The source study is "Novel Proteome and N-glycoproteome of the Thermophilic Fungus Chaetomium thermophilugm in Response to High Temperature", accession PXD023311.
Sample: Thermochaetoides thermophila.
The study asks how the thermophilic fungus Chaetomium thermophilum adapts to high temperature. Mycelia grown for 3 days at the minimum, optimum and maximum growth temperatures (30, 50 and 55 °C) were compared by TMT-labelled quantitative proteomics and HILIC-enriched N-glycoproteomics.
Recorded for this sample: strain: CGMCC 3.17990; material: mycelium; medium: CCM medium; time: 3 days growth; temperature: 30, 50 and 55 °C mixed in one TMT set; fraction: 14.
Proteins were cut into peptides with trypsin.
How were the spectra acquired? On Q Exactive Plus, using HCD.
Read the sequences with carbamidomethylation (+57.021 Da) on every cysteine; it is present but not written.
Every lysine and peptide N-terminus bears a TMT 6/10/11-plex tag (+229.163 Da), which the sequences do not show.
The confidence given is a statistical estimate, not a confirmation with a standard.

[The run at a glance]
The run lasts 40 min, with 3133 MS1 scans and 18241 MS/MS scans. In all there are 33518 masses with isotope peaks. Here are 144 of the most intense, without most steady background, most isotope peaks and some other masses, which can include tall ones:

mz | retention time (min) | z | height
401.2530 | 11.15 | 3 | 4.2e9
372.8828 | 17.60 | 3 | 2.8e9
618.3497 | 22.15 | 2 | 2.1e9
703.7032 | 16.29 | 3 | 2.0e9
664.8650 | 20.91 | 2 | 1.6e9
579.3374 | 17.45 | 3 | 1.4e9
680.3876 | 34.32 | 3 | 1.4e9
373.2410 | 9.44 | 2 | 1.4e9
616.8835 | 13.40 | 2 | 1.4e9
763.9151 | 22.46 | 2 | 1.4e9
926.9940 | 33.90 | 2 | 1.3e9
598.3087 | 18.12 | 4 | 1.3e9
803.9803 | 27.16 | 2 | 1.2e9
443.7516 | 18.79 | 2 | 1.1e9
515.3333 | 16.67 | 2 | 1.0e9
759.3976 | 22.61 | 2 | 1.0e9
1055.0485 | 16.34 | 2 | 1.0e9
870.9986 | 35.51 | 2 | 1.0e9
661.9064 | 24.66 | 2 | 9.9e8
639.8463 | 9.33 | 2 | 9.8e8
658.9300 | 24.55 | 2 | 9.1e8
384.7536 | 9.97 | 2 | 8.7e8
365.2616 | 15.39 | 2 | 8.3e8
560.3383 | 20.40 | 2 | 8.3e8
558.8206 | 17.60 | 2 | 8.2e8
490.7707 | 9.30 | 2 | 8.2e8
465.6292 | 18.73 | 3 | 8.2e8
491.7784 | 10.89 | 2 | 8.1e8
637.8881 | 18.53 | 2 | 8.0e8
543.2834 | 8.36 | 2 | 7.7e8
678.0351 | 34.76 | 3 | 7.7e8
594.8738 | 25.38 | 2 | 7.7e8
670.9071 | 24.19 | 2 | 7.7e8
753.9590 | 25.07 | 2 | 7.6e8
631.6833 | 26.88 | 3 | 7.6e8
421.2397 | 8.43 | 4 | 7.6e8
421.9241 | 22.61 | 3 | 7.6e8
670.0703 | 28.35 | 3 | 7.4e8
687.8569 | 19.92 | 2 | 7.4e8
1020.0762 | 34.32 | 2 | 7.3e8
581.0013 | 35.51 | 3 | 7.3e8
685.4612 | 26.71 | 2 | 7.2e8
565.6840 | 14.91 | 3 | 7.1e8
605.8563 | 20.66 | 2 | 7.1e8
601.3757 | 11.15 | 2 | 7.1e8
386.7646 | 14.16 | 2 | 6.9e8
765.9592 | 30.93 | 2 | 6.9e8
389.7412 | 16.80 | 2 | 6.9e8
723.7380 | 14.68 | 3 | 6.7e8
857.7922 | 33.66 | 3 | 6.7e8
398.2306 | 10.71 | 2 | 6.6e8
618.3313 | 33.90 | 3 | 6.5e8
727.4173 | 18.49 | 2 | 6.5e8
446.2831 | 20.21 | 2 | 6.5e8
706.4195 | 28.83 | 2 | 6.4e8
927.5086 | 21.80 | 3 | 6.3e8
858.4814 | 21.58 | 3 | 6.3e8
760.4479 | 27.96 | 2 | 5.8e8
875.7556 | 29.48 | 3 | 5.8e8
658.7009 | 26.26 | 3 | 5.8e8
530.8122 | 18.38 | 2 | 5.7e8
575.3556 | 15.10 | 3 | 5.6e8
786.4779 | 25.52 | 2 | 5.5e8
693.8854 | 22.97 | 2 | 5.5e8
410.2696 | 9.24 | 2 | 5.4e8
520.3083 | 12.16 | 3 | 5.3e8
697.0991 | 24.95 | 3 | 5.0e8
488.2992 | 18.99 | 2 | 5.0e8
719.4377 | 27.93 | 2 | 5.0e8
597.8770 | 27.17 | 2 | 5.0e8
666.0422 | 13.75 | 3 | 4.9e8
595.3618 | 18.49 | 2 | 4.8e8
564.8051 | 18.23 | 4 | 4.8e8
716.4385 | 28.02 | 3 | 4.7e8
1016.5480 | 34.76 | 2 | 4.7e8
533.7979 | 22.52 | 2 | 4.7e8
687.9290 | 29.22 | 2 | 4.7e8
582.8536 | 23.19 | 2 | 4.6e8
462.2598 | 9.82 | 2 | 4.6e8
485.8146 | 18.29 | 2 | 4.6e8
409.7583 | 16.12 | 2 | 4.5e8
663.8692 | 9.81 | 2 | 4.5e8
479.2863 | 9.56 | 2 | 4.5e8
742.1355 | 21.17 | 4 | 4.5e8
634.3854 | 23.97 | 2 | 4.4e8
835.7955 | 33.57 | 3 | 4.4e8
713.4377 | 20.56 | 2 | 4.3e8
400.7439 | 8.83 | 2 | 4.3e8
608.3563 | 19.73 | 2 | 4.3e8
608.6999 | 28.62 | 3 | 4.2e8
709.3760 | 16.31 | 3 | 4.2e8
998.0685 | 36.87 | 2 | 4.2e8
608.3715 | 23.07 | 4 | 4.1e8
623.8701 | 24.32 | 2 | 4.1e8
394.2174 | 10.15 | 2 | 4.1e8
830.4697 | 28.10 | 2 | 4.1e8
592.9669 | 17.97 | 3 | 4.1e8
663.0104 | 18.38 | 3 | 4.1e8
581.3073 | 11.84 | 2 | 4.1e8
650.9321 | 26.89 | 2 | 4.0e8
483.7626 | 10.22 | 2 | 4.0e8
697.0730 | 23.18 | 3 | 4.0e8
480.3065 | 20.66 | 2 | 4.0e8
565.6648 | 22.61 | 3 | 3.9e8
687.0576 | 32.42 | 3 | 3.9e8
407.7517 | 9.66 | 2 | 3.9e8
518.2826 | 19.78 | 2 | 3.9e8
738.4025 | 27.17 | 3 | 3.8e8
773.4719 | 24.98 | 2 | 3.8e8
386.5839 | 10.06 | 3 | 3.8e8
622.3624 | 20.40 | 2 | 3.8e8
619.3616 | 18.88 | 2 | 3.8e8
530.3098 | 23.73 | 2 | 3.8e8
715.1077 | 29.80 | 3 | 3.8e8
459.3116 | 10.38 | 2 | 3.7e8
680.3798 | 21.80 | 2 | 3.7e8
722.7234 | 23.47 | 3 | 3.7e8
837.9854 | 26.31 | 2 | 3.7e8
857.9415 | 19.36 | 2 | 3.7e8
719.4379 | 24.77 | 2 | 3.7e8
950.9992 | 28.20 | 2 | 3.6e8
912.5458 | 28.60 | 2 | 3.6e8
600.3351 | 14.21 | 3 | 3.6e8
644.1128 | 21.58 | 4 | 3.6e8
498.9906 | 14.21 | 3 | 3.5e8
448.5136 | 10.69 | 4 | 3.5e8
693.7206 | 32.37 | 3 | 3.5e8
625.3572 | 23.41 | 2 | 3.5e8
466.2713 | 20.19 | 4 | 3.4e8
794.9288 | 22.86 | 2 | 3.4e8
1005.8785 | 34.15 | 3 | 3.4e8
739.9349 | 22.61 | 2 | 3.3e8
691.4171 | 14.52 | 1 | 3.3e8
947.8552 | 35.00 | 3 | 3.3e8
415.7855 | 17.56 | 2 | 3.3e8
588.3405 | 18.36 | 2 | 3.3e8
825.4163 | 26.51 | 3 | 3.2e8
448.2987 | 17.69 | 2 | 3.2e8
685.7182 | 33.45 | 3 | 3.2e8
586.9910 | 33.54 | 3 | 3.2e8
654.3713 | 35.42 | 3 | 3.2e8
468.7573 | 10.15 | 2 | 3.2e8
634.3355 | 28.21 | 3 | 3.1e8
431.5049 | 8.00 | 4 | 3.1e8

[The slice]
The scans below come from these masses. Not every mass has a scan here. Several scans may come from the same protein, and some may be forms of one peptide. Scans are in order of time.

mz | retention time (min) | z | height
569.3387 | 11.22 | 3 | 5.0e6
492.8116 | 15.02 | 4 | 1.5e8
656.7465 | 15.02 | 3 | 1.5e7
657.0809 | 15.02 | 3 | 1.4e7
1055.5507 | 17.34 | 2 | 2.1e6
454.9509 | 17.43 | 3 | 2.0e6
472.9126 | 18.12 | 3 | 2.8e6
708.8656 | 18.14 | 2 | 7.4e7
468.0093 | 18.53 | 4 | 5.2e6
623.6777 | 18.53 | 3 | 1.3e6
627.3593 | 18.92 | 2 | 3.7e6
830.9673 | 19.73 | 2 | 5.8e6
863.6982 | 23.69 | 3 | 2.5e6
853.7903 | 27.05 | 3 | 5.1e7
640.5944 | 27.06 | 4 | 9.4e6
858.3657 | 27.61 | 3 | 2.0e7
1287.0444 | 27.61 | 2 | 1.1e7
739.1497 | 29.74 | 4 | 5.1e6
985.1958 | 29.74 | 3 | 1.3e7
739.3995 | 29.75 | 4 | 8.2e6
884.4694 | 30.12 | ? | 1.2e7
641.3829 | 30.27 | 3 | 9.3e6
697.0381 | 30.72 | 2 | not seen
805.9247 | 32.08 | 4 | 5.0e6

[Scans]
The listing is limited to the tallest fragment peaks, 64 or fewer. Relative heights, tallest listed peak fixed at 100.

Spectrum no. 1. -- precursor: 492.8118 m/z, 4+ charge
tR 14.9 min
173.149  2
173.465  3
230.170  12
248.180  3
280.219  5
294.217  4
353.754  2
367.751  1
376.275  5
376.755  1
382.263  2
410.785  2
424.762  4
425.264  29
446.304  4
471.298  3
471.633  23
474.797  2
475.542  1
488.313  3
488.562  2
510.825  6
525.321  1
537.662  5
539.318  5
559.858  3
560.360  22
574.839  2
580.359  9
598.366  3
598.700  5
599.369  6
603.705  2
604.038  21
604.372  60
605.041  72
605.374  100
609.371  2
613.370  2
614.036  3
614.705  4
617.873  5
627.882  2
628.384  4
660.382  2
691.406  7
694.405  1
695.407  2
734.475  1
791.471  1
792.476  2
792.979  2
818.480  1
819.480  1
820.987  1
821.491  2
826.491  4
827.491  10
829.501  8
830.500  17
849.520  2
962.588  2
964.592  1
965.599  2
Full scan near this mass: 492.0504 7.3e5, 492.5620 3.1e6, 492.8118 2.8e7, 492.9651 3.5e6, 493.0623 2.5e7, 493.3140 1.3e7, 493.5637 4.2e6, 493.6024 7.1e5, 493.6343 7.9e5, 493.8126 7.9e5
Sequences that fit:
1. KFDVEASKK (very strong, 99%)
Protein: CRAL-TRIO domain-containing protein (CTHT_0016350, G0S286, Chaetomium thermophilum)
Interpreted peaks: 230.170 -> tag ion, 294.217 -> b1++, 367.751 -> b2++, 376.275 -> y1+, 410.785 -> y3++, 425.264 -> b3++, 446.304 -> y4++, 474.797 -> b4++, 488.313 -> p-H2O++++, 488.562 -> p-H2O++++ M+1, 510.825 -> y5++, 539.318 -> b5++, 560.360 -> y6++, 574.839 -> b6++, 617.873 -> y7++, 691.406 -> y8++, 849.520 -> b3+

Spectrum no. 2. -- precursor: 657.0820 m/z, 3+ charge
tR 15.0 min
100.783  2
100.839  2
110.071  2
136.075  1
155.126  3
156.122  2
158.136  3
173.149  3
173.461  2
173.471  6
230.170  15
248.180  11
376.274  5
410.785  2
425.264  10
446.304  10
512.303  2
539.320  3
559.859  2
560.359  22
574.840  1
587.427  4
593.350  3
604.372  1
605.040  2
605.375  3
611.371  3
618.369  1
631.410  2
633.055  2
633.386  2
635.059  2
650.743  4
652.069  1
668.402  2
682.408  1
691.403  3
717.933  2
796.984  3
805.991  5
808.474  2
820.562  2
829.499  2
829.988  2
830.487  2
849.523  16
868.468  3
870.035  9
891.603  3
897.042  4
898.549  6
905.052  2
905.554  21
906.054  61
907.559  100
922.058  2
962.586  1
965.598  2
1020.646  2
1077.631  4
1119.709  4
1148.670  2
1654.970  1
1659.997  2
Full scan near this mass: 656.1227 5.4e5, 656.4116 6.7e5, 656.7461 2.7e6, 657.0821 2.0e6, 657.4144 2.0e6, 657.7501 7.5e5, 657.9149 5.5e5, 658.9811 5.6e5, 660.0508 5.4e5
Sequences that fit:
1. KFDVEASKK via the M+1 peak (very strong, 99%)
Protein: CRAL-TRIO domain-containing protein (CTHT_0016350, G0S286, Chaetomium thermophilum)
Interpreted peaks: 230.170 -> tag ion, 376.274 -> y1+, 410.785 -> y3++, 425.264 -> b3++, 446.304 -> y4++, 539.320 -> b5++, 560.359 -> y6++, 574.840 -> b6++, 587.427 -> b1+, 650.743 -> p-H2O+++, 682.408 -> y8-H2O++, 691.403 -> y8++, 796.984 -> b8++, 820.562 -> y3+, 849.523 -> b3+, 891.603 -> y4+, 1020.646 -> y5+, 1077.631 -> b5+, 1119.709 -> y6+, 1148.670 -> b6+

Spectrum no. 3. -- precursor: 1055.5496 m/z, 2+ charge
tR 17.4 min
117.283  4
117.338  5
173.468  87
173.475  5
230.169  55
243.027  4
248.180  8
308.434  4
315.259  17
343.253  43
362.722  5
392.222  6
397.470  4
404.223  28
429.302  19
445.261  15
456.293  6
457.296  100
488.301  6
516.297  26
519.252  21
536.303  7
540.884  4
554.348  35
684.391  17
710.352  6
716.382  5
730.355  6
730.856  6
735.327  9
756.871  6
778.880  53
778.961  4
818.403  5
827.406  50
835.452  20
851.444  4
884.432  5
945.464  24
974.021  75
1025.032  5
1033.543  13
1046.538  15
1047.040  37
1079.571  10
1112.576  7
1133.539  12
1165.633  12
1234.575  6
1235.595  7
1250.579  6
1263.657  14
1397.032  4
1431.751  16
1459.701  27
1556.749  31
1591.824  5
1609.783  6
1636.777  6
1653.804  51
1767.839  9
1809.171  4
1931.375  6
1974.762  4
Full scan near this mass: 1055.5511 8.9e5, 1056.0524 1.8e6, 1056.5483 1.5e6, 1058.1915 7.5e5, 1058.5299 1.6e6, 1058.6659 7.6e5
Sequences that fit:
1. LNPPPQTSTPITDDTAGR (very strong, 99%)
Protein: Putative GTPase-activating protein (CTHT_0009520, G0S0C4, Chaetomium thermophilum)
Interpreted peaks: 230.169 -> tag ion, 315.259 -> a1+, 343.253 -> b1+, 404.223 -> y4+, 429.302 -> a2+, 457.296 -> b2+, 519.252 -> y5+, 554.348 -> b3+, 730.355 -> y14++, 730.856 -> y14++ M+1, 735.327 -> y7+, 778.880 -> y15++, 818.403 -> y16-H2O++, 827.406 -> y16++, 884.432 -> y17++, 945.464 -> y9+, 1046.538 -> p-H2O++, 1047.040 -> p-NH3++, 1133.539 -> y11+, 1165.633 -> b9+, 1234.575 -> y12+, 1459.701 -> y14+, 1556.749 -> y15+, 1636.777 -> y16-NH3+, 1653.804 -> y16+, 1767.839 -> y17+

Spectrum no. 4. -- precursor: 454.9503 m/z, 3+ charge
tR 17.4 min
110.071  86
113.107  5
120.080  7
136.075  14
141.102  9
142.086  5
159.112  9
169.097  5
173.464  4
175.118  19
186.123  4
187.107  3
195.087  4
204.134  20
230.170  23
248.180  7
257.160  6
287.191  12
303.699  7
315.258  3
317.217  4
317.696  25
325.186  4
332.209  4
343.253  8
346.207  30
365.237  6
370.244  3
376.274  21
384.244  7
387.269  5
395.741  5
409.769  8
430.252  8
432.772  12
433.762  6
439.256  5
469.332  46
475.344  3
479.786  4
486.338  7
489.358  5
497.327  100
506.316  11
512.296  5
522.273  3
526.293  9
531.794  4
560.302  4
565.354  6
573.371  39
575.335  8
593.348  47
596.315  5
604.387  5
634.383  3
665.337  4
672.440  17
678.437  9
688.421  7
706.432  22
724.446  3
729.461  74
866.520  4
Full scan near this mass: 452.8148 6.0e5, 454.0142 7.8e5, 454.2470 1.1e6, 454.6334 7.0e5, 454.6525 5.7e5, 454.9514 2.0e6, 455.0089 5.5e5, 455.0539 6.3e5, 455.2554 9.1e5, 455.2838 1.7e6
Sequences that fit:
1. GPLHGVSVIVR (very strong, 99%)
Protein: Putative mitochondrial oxaloacetate protein (CTHT_0071090, G0SFJ8, Chaetomium thermophilum)
Interpreted peaks: 110.071 -> immonium H, 159.112 -> internal VS-CO, 169.097 -> internal VS-H2O, 175.118 -> y1+, 187.107 -> internal VS, 195.087 -> internal HG, 230.170 -> tag ion, 257.160 -> y2-NH3+, 287.191 -> b1+, 317.696 -> b4++, 346.207 -> b5++, 365.237 -> y7++, 370.244 -> y3-NH3+, 384.244 -> b2+, 387.269 -> y3+, 395.741 -> b6++, 430.252 -> b7-H2O++, 433.762 -> y8++, 439.256 -> b7++, 469.332 -> a3+, 479.786 -> b8-H2O++, 486.338 -> y4+, 497.327 -> b3+, 573.371 -> y5+, 634.383 -> b4+, 672.440 -> y6+, 729.461 -> y7+, 866.520 -> y8+

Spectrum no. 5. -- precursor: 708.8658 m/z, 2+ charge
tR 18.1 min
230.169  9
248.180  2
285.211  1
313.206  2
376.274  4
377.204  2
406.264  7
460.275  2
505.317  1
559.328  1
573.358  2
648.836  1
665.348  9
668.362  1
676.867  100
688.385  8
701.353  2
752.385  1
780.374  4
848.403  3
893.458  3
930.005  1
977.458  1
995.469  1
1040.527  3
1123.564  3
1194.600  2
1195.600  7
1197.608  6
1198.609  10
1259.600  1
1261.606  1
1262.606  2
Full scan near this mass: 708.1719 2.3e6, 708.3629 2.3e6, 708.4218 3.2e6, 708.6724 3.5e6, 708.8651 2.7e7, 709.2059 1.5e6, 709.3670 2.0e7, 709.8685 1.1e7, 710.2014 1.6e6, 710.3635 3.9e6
Sequences that fit:
1. M(ox)FIDCEK (strong, 90%)
Protein: CRAL-TRIO domain-containing protein (CTHT_0016350, G0S286, Chaetomium thermophilum)
Interpreted peaks: 230.169 -> tag ion, 376.274 -> y1+, 377.204 -> b1+, 460.275 -> b2-CH4SO+, 505.317 -> y2+, 573.358 -> b3-CH4SO+, 665.348 -> y3+, 676.867 -> p-CH4SO++, 688.385 -> b4-CH4SO+, 752.385 -> b4+, 780.374 -> y4+, 893.458 -> y5+, 977.458 -> b6-CH4SO+, 1040.527 -> y6+

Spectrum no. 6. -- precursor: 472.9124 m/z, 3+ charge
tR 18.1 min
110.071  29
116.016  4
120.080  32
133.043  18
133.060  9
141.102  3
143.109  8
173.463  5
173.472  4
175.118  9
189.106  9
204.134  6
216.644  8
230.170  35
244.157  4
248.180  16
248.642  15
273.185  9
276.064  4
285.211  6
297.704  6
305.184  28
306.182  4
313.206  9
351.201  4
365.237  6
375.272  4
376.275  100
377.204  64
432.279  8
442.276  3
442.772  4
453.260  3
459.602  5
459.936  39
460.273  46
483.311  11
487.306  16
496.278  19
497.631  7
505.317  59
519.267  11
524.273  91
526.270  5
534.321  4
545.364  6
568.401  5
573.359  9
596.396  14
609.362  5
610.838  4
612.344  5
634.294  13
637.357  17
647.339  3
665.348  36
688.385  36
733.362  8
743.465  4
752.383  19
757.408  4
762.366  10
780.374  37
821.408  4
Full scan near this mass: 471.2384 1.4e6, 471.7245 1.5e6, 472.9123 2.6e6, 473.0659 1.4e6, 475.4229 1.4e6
The same neutral mass as scan 5, in a different charge state and at about the same time. The peaks in common include scan 5's b1+, b4+, y1+, y2+, y3+ and y4+.
Sequences that fit:
1. M(ox)FIDCEK (very strong, 99%)
Protein: CRAL-TRIO domain-containing protein (CTHT_0016350, G0S286, Chaetomium thermophilum)
Interpreted peaks: 120.080 -> immonium F, 133.043 -> immonium C(cam), 230.170 -> tag ion, 244.157 -> y2-H2O++, 276.064 -> internal DC, 376.275 -> y1+, 377.204 -> b1+, 460.273 -> b2-CH4SO+, 487.306 -> y2-H2O+, 496.278 -> a2+, 505.317 -> y2+, 524.273 -> b2+, 573.359 -> b3-CH4SO+, 609.362 -> a3+, 637.357 -> b3+, 647.339 -> y3-H2O+, 665.348 -> y3+, 688.385 -> b4-CH4SO+, 752.383 -> b4+, 762.366 -> y4-H2O+, 780.374 -> y4+

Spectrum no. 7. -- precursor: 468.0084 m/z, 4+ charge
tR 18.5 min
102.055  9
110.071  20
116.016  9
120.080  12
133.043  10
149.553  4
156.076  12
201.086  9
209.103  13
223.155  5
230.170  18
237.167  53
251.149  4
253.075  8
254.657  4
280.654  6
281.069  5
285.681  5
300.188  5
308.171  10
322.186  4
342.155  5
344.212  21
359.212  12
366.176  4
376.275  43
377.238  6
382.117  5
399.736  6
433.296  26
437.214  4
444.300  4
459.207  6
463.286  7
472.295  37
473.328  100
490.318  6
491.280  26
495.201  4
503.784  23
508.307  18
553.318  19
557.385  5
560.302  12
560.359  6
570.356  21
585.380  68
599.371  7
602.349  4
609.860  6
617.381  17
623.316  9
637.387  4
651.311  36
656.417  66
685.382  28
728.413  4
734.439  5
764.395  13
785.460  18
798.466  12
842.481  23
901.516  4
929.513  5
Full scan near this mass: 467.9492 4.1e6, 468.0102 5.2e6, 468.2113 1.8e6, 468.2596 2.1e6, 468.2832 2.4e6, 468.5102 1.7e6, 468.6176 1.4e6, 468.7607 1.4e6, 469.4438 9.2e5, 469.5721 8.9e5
Sequences that fit:
1. NFCIVAHIDHGK (very strong, 99%)
Protein: GTPase-like protein (CTHT_0046920, G0S9R9, Chaetomium thermophilum)
Interpreted peaks: 110.071 -> immonium H, 120.080 -> immonium F, 133.043 -> immonium C(cam), 230.170 -> tag ion, 285.681 -> y3++, 308.171 -> internal VAH, 322.186 -> internal AHI, 344.212 -> b1+, 366.176 -> internal HID, 376.275 -> y1+, 399.736 -> y5++, 433.296 -> y2+, 437.214 -> internal AHID, 463.286 -> a2+, 491.280 -> b2+, 503.784 -> y7++, 553.318 -> y8++, 570.356 -> y3+, 609.860 -> y9++, 623.316 -> a3+, 651.311 -> b3+, 685.382 -> y4+, 764.395 -> b4+, 798.466 -> y5+
Further peaks fit a co-eluting peptide: ELLAEGSPK [z=3] - 472.295 -> b2+, 473.328 -> y2+, 560.359 -> y3+, 585.380 -> b3+, 617.381 -> y4+, 656.417 -> b4+, 785.460 -> b5+, 842.481 -> b6+, 929.513 -> b7+

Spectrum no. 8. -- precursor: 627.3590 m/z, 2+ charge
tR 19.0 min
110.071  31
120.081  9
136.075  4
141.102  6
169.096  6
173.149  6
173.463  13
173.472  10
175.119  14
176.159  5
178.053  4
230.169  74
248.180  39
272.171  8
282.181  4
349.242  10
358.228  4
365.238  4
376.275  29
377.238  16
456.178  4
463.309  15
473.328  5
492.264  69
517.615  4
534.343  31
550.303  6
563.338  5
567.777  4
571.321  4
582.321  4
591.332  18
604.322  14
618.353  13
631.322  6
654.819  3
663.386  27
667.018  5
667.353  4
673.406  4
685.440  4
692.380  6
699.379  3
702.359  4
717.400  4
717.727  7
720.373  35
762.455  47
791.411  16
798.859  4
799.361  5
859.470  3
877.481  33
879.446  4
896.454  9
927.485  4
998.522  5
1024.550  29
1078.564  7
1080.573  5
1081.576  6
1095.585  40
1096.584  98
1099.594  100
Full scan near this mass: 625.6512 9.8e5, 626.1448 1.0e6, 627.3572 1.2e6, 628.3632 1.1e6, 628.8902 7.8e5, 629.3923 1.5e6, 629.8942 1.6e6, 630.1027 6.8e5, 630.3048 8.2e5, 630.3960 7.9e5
Sequences that fit:
1. FDVEASK (very strong, 99%)
Protein: CRAL-TRIO domain-containing protein (CTHT_0016350, G0S286, Chaetomium thermophilum)
Interpreted peaks: 120.081 -> immonium F, 230.169 -> tag ion, 349.242 -> a1+, 376.275 -> y1+, 377.238 -> b1+, 463.309 -> y2+, 492.264 -> b2+, 534.343 -> y3+, 563.338 -> a3+, 591.332 -> b3+, 618.353 -> p-H2O++, 663.386 -> y4+, 692.380 -> a4+, 702.359 -> b4-H2O+, 720.373 -> b4+, 762.455 -> y5+, 791.411 -> b5+, 859.470 -> y6-H2O+, 877.481 -> y6+

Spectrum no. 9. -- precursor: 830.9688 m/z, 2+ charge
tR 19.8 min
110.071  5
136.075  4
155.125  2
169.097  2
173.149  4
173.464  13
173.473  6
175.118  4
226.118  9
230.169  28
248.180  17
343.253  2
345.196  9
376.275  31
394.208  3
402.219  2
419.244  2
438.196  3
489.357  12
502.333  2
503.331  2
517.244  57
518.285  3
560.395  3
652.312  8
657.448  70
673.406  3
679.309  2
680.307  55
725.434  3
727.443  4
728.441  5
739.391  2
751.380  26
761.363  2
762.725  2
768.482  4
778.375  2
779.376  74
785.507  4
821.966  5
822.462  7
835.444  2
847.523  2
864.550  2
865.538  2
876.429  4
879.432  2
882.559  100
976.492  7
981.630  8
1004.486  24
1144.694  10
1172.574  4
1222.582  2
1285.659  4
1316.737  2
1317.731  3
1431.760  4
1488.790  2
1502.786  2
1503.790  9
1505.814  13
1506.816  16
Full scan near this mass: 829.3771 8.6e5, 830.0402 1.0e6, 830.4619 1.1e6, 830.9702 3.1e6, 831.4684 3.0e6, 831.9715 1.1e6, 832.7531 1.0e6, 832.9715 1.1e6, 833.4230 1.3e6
Sequences that fit:
1. DGDYVPQPALK (very strong, 99%)
Protein: serine C-palmitoyltransferase (CTHT_0017610, G0S2L1, Chaetomium thermophilum)
Interpreted peaks: 136.075 -> immonium Y, 169.097 -> internal PA, 226.118 -> internal PQ, 230.169 -> tag ion, 345.196 -> b1+, 376.275 -> y1+, 394.208 -> internal PQPA, 402.219 -> b2+, 489.357 -> y2+, 517.244 -> b3+, 560.395 -> y3+, 652.312 -> a4+, 657.448 -> y4+, 680.307 -> b4+, 751.380 -> a5+, 761.363 -> b5-H2O+, 768.482 -> y5-NH3+, 779.376 -> b5+, 785.507 -> y5+, 821.966 -> p-H2O++, 822.462 -> p-NH3++, 865.538 -> y6-NH3+, 876.429 -> b6+, 882.559 -> y6+, 976.492 -> a7+, 981.630 -> y7+, 1004.486 -> b7+, 1144.694 -> y8+, 1172.574 -> b9+, 1285.659 -> b10+, 1316.737 -> y10+, 1317.731 -> y10+ M+1

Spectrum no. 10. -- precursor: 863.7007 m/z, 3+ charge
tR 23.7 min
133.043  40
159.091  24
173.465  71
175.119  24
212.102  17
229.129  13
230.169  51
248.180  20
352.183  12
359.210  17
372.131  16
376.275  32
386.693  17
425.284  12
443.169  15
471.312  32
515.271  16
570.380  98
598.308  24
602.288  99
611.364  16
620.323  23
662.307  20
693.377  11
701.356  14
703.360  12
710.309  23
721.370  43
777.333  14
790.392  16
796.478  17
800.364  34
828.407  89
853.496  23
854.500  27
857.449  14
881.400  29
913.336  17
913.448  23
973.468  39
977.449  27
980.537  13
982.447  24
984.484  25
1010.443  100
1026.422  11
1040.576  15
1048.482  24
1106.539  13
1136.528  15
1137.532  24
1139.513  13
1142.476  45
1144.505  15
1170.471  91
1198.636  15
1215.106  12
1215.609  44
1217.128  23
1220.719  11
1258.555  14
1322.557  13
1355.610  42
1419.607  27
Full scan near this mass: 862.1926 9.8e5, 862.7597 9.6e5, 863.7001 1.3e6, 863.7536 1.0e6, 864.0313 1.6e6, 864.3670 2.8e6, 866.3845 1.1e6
Sequences that fit:
1. EFGGTCECPGGCALSDM(ox)GPWR (very strong, 99%)
Protein: CRAL-TRIO domain-containing protein (CTHT_0016350, G0S286, Chaetomium thermophilum)
Interpreted peaks: 133.043 -> immonium C(cam), 159.091 -> immonium W, 175.119 -> y1+, 212.102 -> internal PGG, 230.169 -> tag ion, 359.210 -> b1+, 372.131 -> internal CPGG, 443.169 -> internal PGGCA, 515.271 -> y4+, 598.308 -> y5-CH4SO+, 620.323 -> b4+, 662.307 -> y5+, 693.377 -> a5+, 703.360 -> b5-H2O+, 710.309 -> y13++, 721.370 -> b5+, 777.333 -> y6+, 800.364 -> y7-CH4SO+, 881.400 -> b6+, 913.448 -> y8-CH4SO+, 977.449 -> y8+, 982.447 -> a7+, 984.484 -> y9-CH4SO+, 1010.443 -> b7+, 1048.482 -> y9+, 1142.476 -> a8+, 1170.471 -> b8+, 1258.555 -> y12-CH4SO+, 1322.557 -> y12+, 1355.610 -> y13-CH4SO+, 1419.607 -> y13+

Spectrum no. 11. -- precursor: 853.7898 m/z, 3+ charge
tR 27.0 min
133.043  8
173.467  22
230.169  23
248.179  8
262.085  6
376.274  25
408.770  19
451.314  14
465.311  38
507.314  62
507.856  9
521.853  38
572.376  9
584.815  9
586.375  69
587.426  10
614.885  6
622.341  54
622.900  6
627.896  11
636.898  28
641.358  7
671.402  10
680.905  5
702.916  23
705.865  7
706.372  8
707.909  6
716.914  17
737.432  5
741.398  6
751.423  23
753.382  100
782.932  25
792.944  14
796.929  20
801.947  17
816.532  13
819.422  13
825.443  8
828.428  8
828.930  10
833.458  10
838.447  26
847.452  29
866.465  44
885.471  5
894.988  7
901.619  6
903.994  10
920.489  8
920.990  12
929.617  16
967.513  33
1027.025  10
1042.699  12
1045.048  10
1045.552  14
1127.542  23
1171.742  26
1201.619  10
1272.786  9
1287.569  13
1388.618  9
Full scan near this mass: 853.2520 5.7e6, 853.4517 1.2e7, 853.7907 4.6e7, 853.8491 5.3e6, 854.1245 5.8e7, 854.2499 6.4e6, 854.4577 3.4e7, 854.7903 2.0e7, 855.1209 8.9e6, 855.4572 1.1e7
Sequences that fit:
1. KAGTLLETCCTIMDMK (very strong, 99%)
Protein: CRAL-TRIO domain-containing protein (CTHT_0016350, G0S286, Chaetomium thermophilum)
Interpreted peaks: 133.043 -> immonium C(cam), 230.169 -> tag ion, 262.085 -> internal TC, 376.274 -> y1+, 408.770 -> b4++, 465.311 -> b5++, 507.314 -> y2+, 521.853 -> b6++, 586.375 -> b7++, 587.426 -> b1+, 622.341 -> y3+, 627.896 -> b8-H2O++, 636.898 -> b8++, 707.909 -> b9-H2O++, 716.914 -> b9++, 753.382 -> y4+, 796.929 -> b10++, 816.532 -> b4+, 838.447 -> b11-H2O++, 847.452 -> b11++, 866.465 -> y5+, 894.988 -> b12-H2O++, 901.619 -> a5+, 903.994 -> b12++, 929.617 -> b5+, 967.513 -> y6+, 1027.025 -> b14++, 1042.699 -> b6+, 1127.542 -> y7+, 1171.742 -> b7+, 1272.786 -> b8+, 1287.569 -> y8+, 1388.618 -> y9+

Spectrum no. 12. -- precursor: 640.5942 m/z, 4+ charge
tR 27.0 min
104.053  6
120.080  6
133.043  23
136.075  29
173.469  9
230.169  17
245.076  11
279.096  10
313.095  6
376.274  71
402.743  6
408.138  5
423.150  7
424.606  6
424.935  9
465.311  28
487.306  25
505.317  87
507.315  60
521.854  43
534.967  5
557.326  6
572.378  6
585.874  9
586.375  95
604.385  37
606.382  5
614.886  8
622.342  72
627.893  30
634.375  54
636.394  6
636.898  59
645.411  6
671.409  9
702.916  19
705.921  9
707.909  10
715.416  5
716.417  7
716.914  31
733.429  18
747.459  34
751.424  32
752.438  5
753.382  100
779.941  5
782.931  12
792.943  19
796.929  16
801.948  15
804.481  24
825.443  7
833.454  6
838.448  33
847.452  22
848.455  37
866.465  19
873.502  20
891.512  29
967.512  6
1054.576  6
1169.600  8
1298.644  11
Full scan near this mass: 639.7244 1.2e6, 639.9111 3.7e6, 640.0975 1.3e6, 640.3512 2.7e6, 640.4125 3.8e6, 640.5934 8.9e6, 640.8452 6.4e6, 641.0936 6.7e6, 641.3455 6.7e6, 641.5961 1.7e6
The same neutral mass as scan 11, at another charge and at about the same time. Recurring here: that scan's b10++, b11++, y1+, y2+, y3+, y4+, y5+ and y6+.
Sequences that fit:
1. KAGTLLETCCTIMDMK (very strong, 99%)
Protein: CRAL-TRIO domain-containing protein (CTHT_0016350, G0S286, Chaetomium thermophilum)
Interpreted peaks: 104.053 -> immonium M, 133.043 -> immonium C(cam), 230.169 -> tag ion, 376.274 -> y1+, 465.311 -> b5++, 507.315 -> y2+, 521.854 -> b6++, 586.375 -> b7++, 622.342 -> y3+, 627.893 -> b8-H2O++, 636.898 -> b8++, 707.909 -> b9-H2O++, 716.914 -> b9++, 753.382 -> y4+, 796.929 -> b10++, 838.448 -> b11-H2O++, 847.452 -> b11++, 848.455 -> y5-H2O+, 866.465 -> y5+, 967.512 -> y6+

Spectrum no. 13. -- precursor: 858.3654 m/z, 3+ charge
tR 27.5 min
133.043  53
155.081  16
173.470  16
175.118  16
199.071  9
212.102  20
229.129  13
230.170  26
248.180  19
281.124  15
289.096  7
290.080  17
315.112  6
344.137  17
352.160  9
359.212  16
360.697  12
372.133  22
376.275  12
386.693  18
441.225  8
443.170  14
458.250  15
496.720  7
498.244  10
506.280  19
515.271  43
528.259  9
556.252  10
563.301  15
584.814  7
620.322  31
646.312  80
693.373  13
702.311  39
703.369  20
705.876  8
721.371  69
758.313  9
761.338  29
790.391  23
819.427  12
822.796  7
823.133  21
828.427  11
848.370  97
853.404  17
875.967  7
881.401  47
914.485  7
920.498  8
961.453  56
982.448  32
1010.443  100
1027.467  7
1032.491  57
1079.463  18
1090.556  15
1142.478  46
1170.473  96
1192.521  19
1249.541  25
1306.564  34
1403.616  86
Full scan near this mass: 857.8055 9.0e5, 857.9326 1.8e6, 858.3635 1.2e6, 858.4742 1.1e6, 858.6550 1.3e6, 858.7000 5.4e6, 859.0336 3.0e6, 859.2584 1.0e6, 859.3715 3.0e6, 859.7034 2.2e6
Relative to scan 10, the neutral mass is about 16.01 Da lighter. Shared peaks include scan 10's b1+, b4+, b5+, b6+, b7+, b8+, y1+ and y4+. Moved by the same mass: that scan's y5+ to 646.312, y6+ to 761.338, y8+ to 961.453, y9+ to 1032.491, y12+ to 1306.564.
Sequences that fit:
1. EFGGTCECPGGCALSDMGPWR (very strong, 99%)
Protein: CRAL-TRIO domain-containing protein (CTHT_0016350, G0S286, Chaetomium thermophilum)
Interpreted peaks: 133.043 -> immonium C(cam), 155.081 -> internal PG, 175.118 -> y1+, 212.102 -> internal PGG, 230.170 -> tag ion, 289.096 -> internal GCA, 290.080 -> internal CE, 315.112 -> internal CPG, 359.212 -> b1+, 372.133 -> internal CPGG, 441.225 -> y3-NH3+, 443.170 -> internal PGGCA, 458.250 -> y3+, 498.244 -> y4-NH3+, 506.280 -> b2+, 515.271 -> y4+, 556.252 -> internal PGGCAL, 563.301 -> b3+, 620.322 -> b4+, 646.312 -> y5+, 693.373 -> a5+, 702.311 -> y13++, 721.371 -> b5+, 761.338 -> y6+, 848.370 -> y7+, 853.404 -> a6+, 881.401 -> b6+, 961.453 -> y8+, 982.448 -> a7+, 1010.443 -> b7+, 1032.491 -> y9+, 1142.478 -> a8+, 1170.473 -> b8+, 1192.521 -> y10+, 1249.541 -> y11+, 1306.564 -> y12+, 1403.616 -> y13+

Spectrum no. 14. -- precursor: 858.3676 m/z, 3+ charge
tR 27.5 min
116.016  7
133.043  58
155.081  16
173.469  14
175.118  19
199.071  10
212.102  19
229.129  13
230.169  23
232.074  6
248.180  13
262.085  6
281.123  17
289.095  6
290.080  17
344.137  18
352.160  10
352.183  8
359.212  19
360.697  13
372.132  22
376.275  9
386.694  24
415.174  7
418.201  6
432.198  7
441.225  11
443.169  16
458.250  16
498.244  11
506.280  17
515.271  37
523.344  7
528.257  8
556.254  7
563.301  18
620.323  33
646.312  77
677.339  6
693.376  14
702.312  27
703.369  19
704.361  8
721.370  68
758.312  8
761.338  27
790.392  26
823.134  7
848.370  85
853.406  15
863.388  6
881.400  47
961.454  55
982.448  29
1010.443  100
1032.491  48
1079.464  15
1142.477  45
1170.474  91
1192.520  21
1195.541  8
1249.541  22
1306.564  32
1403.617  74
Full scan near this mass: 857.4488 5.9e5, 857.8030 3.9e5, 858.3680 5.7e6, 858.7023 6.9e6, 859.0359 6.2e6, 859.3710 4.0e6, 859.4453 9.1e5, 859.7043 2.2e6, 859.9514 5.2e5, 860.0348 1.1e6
The same precursor as scan 13 and at about the same time. Shared peaks include that scan's y7+, y8+, y9+, y10+, y11+, y12+, y13+ and y13++.
Sequences that fit:
1. EFGGTCECPGGCALSDMGPWR (very strong, 99%)
Protein: CRAL-TRIO domain-containing protein (CTHT_0016350, G0S286, Chaetomium thermophilum)
Interpreted peaks: 133.043 -> immonium C(cam), 155.081 -> internal PG, 175.118 -> y1+, 212.102 -> internal PGG, 230.169 -> tag ion, 232.074 -> internal CA, 262.085 -> internal TC, 289.095 -> internal GCA, 290.080 -> internal CE, 359.212 -> b1+, 372.132 -> internal CPGG, 441.225 -> y3-NH3+, 443.169 -> internal PGGCA, 458.250 -> y3+, 498.244 -> y4-NH3+, 506.280 -> b2+, 515.271 -> y4+, 556.254 -> internal PGGCAL, 563.301 -> b3+, 620.323 -> b4+, 646.312 -> y5+, 693.376 -> a5+, 702.312 -> y13++, 721.370 -> b5+, 761.338 -> y6+, 848.370 -> y7+, 853.406 -> a6+, 863.388 -> b6-H2O+, 881.400 -> b6+, 961.454 -> y8+, 982.448 -> a7+, 1010.443 -> b7+, 1032.491 -> y9+, 1142.477 -> a8+, 1170.474 -> b8+, 1192.520 -> y10+, 1249.541 -> y11+, 1306.564 -> y12+, 1403.617 -> y13+

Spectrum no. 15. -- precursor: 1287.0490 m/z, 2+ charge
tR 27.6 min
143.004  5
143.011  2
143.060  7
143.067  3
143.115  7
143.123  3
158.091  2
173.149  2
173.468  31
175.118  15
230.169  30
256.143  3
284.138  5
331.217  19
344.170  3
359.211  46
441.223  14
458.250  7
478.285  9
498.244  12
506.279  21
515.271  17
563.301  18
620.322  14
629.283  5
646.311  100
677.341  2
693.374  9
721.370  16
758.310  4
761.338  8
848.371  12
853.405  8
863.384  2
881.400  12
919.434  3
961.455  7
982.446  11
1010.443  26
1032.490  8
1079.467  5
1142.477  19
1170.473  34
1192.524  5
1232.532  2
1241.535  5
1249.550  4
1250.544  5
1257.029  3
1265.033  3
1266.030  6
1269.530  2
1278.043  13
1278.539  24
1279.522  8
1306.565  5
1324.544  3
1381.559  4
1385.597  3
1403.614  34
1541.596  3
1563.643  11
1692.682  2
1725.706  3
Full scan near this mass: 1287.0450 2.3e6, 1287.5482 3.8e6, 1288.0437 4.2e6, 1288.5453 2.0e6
The same neutral mass as scan 14, in a different charge state and at about the same time. Recurring here: that scan's y6+, y7+, y8+, y9+, y10+, y11+, y12+ and y13+.
Sequences that fit:
1. EFGGTCECPGGCALSDMGPWR (very strong, 99%)
Protein: CRAL-TRIO domain-containing protein (CTHT_0016350, G0S286, Chaetomium thermophilum)
Interpreted peaks: 158.091 -> y1-NH3+, 175.118 -> y1+, 230.169 -> tag ion, 256.143 -> internal PW-CO, 284.138 -> internal PW, 331.217 -> a1+, 344.170 -> y2-NH3+, 359.211 -> b1+, 441.223 -> y3-NH3+, 458.250 -> y3+, 478.285 -> a2+, 498.244 -> y4-NH3+, 506.279 -> b2+, 515.271 -> y4+, 563.301 -> b3+, 620.322 -> b4+, 629.283 -> y5-NH3+, 646.311 -> y5+, 693.374 -> a5+, 721.370 -> b5+, 761.338 -> y6+, 848.371 -> y7+, 853.405 -> a6+, 863.384 -> b6-H2O+, 881.400 -> b6+, 961.455 -> y8+, 982.446 -> a7+, 1010.443 -> b7+, 1032.490 -> y9+, 1142.477 -> a8+, 1170.473 -> b8+, 1192.524 -> y10+, 1249.550 -> y11+, 1250.544 -> y11+ M+1, 1278.043 -> p-H2O++, 1278.539 -> p-NH3++, 1306.565 -> y12+, 1324.544 -> b10+, 1381.559 -> b11+, 1385.597 -> y13-H2O+, 1403.614 -> y13+, 1541.596 -> b12+, 1563.643 -> y14+, 1692.682 -> y15+, 1725.706 -> b14+

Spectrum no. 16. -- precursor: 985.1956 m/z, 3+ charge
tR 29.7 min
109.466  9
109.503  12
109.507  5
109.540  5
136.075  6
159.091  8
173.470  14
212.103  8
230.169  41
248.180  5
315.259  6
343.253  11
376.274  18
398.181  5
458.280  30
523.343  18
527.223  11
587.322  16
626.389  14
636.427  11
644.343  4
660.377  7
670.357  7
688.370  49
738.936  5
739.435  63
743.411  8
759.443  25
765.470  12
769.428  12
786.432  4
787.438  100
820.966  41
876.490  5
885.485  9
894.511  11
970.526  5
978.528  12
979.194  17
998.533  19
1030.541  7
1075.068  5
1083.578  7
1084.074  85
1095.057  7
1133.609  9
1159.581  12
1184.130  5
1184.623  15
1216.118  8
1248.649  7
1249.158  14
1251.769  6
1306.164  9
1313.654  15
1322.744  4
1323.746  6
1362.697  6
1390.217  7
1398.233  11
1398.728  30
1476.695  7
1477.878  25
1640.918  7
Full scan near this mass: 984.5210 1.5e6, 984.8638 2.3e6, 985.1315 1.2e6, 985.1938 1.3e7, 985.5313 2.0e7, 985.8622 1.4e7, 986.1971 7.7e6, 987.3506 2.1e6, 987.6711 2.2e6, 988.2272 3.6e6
Sequences that fit:
1. LDETVPNWEYPEKEEIFK (very strong, 99%)
Protein: CRAL-TRIO domain-containing protein (CTHT_0016350, G0S286, Chaetomium thermophilum)
Interpreted peaks: 136.075 -> immonium Y, 159.091 -> immonium W, 212.103 -> internal PN, 230.169 -> tag ion, 315.259 -> a1+, 343.253 -> b1+, 376.274 -> y1+, 398.181 -> internal PNW, 458.280 -> b2+, 523.343 -> y2+, 527.223 -> internal PNWE, 587.322 -> b3+, 626.389 -> y6++, 636.427 -> y3+, 660.377 -> a4+, 670.357 -> b4-H2O+, 688.370 -> b4+, 739.435 -> y8++, 759.443 -> a5+, 765.470 -> y4+, 769.428 -> b5-H2O+, 787.438 -> b5+, 820.966 -> y9++, 885.485 -> y10++, 894.511 -> y5+, 978.528 -> y11++, 979.194 -> p-H2O+++, 998.533 -> b7+, 1030.541 -> b13++, 1075.068 -> y13-H2O++, 1084.074 -> y13++, 1095.057 -> b14++, 1133.609 -> y14++, 1159.581 -> b15++, 1184.130 -> y15++, 1184.623 -> b8+, 1216.118 -> b16++, 1248.649 -> y16++, 1249.158 -> y16++ M+1, 1251.769 -> y6+, 1306.164 -> y17++, 1313.654 -> b9+, 1640.918 -> y9+

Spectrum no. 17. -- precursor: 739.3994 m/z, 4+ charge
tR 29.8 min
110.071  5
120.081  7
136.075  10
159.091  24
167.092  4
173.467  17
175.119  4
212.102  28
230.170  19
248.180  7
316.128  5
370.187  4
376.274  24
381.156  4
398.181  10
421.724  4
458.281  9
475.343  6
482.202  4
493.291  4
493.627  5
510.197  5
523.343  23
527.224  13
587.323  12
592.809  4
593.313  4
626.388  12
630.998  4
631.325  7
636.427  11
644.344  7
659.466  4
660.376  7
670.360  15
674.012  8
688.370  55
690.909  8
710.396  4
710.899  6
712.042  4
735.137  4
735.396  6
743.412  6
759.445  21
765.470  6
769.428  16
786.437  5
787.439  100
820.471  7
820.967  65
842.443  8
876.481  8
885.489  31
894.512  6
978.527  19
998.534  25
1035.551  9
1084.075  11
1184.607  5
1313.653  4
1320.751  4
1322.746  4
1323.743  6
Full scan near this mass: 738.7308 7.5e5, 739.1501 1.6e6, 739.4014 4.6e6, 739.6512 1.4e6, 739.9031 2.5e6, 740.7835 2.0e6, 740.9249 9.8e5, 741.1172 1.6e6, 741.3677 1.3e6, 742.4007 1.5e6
Sequences that fit:
1. LDETVPNWEYPEKEEIFK via the M+1 peak (very strong, 99%)
Protein: CRAL-TRIO domain-containing protein (CTHT_0016350, G0S286, Chaetomium thermophilum)
Interpreted peaks: 120.081 -> immonium F, 136.075 -> immonium Y, 159.091 -> immonium W, 212.102 -> internal PN, 230.170 -> tag ion, 316.128 -> internal WE, 376.274 -> y1+, 398.181 -> internal PNW, 458.281 -> b2+, 493.291 -> y8+++, 493.627 -> y8+++ M+1, 523.343 -> y2+, 527.224 -> internal PNWE, 587.323 -> b3+, 626.388 -> y6++, 636.427 -> y3+, 660.376 -> a4+, 670.360 -> b4-H2O+, 688.370 -> b4+, 690.909 -> y7++, 759.445 -> a5+, 765.470 -> y4+, 769.428 -> b5-H2O+, 787.439 -> b5+, 820.967 -> y9++, 842.443 -> internal PEKEE, 876.481 -> y10-H2O++, 885.489 -> y10++, 894.512 -> y5+, 978.527 -> y11++, 998.534 -> b7+, 1035.551 -> y12++, 1084.075 -> y13++, 1184.607 -> b8+, 1313.653 -> b9+

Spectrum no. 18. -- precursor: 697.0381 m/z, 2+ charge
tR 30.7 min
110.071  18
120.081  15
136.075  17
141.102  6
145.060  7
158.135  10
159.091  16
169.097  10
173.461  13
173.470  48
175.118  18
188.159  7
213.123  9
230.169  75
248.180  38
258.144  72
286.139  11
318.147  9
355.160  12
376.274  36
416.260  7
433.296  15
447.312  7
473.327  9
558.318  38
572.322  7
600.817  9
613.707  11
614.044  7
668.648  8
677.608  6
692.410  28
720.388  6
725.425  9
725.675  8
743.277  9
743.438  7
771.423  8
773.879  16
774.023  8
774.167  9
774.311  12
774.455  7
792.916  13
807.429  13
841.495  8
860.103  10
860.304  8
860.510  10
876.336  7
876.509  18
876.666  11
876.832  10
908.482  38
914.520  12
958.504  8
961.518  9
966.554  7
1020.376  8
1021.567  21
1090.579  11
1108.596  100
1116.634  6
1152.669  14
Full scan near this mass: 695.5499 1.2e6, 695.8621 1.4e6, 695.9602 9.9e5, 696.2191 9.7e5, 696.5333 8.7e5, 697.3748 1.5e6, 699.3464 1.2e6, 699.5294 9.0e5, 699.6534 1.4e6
Sequences that fit: unknown

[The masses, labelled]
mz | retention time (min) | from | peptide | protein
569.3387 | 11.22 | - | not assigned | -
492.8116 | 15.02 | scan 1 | KFDVEASKK | CRAL-TRIO domain-containing protein (G0S286)
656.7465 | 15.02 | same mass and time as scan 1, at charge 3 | KFDVEASKK | CRAL-TRIO domain-containing protein (G0S286)
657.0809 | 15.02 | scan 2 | KFDVEASKK via the M+1 peak | CRAL-TRIO domain-containing protein (G0S286)
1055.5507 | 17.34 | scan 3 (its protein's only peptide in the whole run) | LNPPPQTSTPITDDTAGR | Putative GTPase-activating protein (G0S0C4) (rests on one peptide)
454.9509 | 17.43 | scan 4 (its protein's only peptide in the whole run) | GPLHGVSVIVR | Putative mitochondrial oxaloacetate protein (G0SFJ8) (rests on one peptide)
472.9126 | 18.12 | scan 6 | M(ox)FIDCEK | CRAL-TRIO domain-containing protein (G0S286)
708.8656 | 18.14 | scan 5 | M(ox)FIDCEK | CRAL-TRIO domain-containing protein (G0S286)
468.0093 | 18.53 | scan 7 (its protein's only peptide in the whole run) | NFCIVAHIDHGK | GTPase-like protein (G0S9R9) (rests on one peptide)
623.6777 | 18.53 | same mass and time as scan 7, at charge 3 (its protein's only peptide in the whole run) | NFCIVAHIDHGK | GTPase-like protein (G0S9R9) (rests on one peptide)
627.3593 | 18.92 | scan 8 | FDVEASK | CRAL-TRIO domain-containing protein (G0S286)
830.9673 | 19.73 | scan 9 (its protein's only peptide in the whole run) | DGDYVPQPALK | serine C-palmitoyltransferase (G0S2L1) (rests on one peptide)
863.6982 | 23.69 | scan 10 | EFGGTCECPGGCALSDM(ox)GPWR | CRAL-TRIO domain-containing protein (G0S286)
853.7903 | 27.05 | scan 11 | KAGTLLETCCTIMDMK | CRAL-TRIO domain-containing protein (G0S286)
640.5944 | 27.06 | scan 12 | KAGTLLETCCTIMDMK | CRAL-TRIO domain-containing protein (G0S286)
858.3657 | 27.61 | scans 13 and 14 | EFGGTCECPGGCALSDMGPWR | CRAL-TRIO domain-containing protein (G0S286)
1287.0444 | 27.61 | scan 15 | EFGGTCECPGGCALSDMGPWR | CRAL-TRIO domain-containing protein (G0S286)
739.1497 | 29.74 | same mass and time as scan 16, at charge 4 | LDETVPNWEYPEKEEIFK | CRAL-TRIO domain-containing protein (G0S286)
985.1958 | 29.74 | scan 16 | LDETVPNWEYPEKEEIFK | CRAL-TRIO domain-containing protein (G0S286)
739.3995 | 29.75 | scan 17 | LDETVPNWEYPEKEEIFK via the M+1 peak | CRAL-TRIO domain-containing protein (G0S286)
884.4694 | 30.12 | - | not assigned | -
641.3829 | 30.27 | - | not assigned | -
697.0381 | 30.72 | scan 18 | not assigned | -
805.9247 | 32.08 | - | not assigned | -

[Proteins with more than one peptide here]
- Scans 1, 2, 5, 6, 8, 10, 11, 12, 13, 14, 15, 16 and 17: 6 peptides of CRAL-TRIO domain-containing protein (CTHT_0016350, G0S286, Chaetomium thermophilum). These scans cover residues 72-87, 94-111, 171-186 and 269-289 of its 341 residues.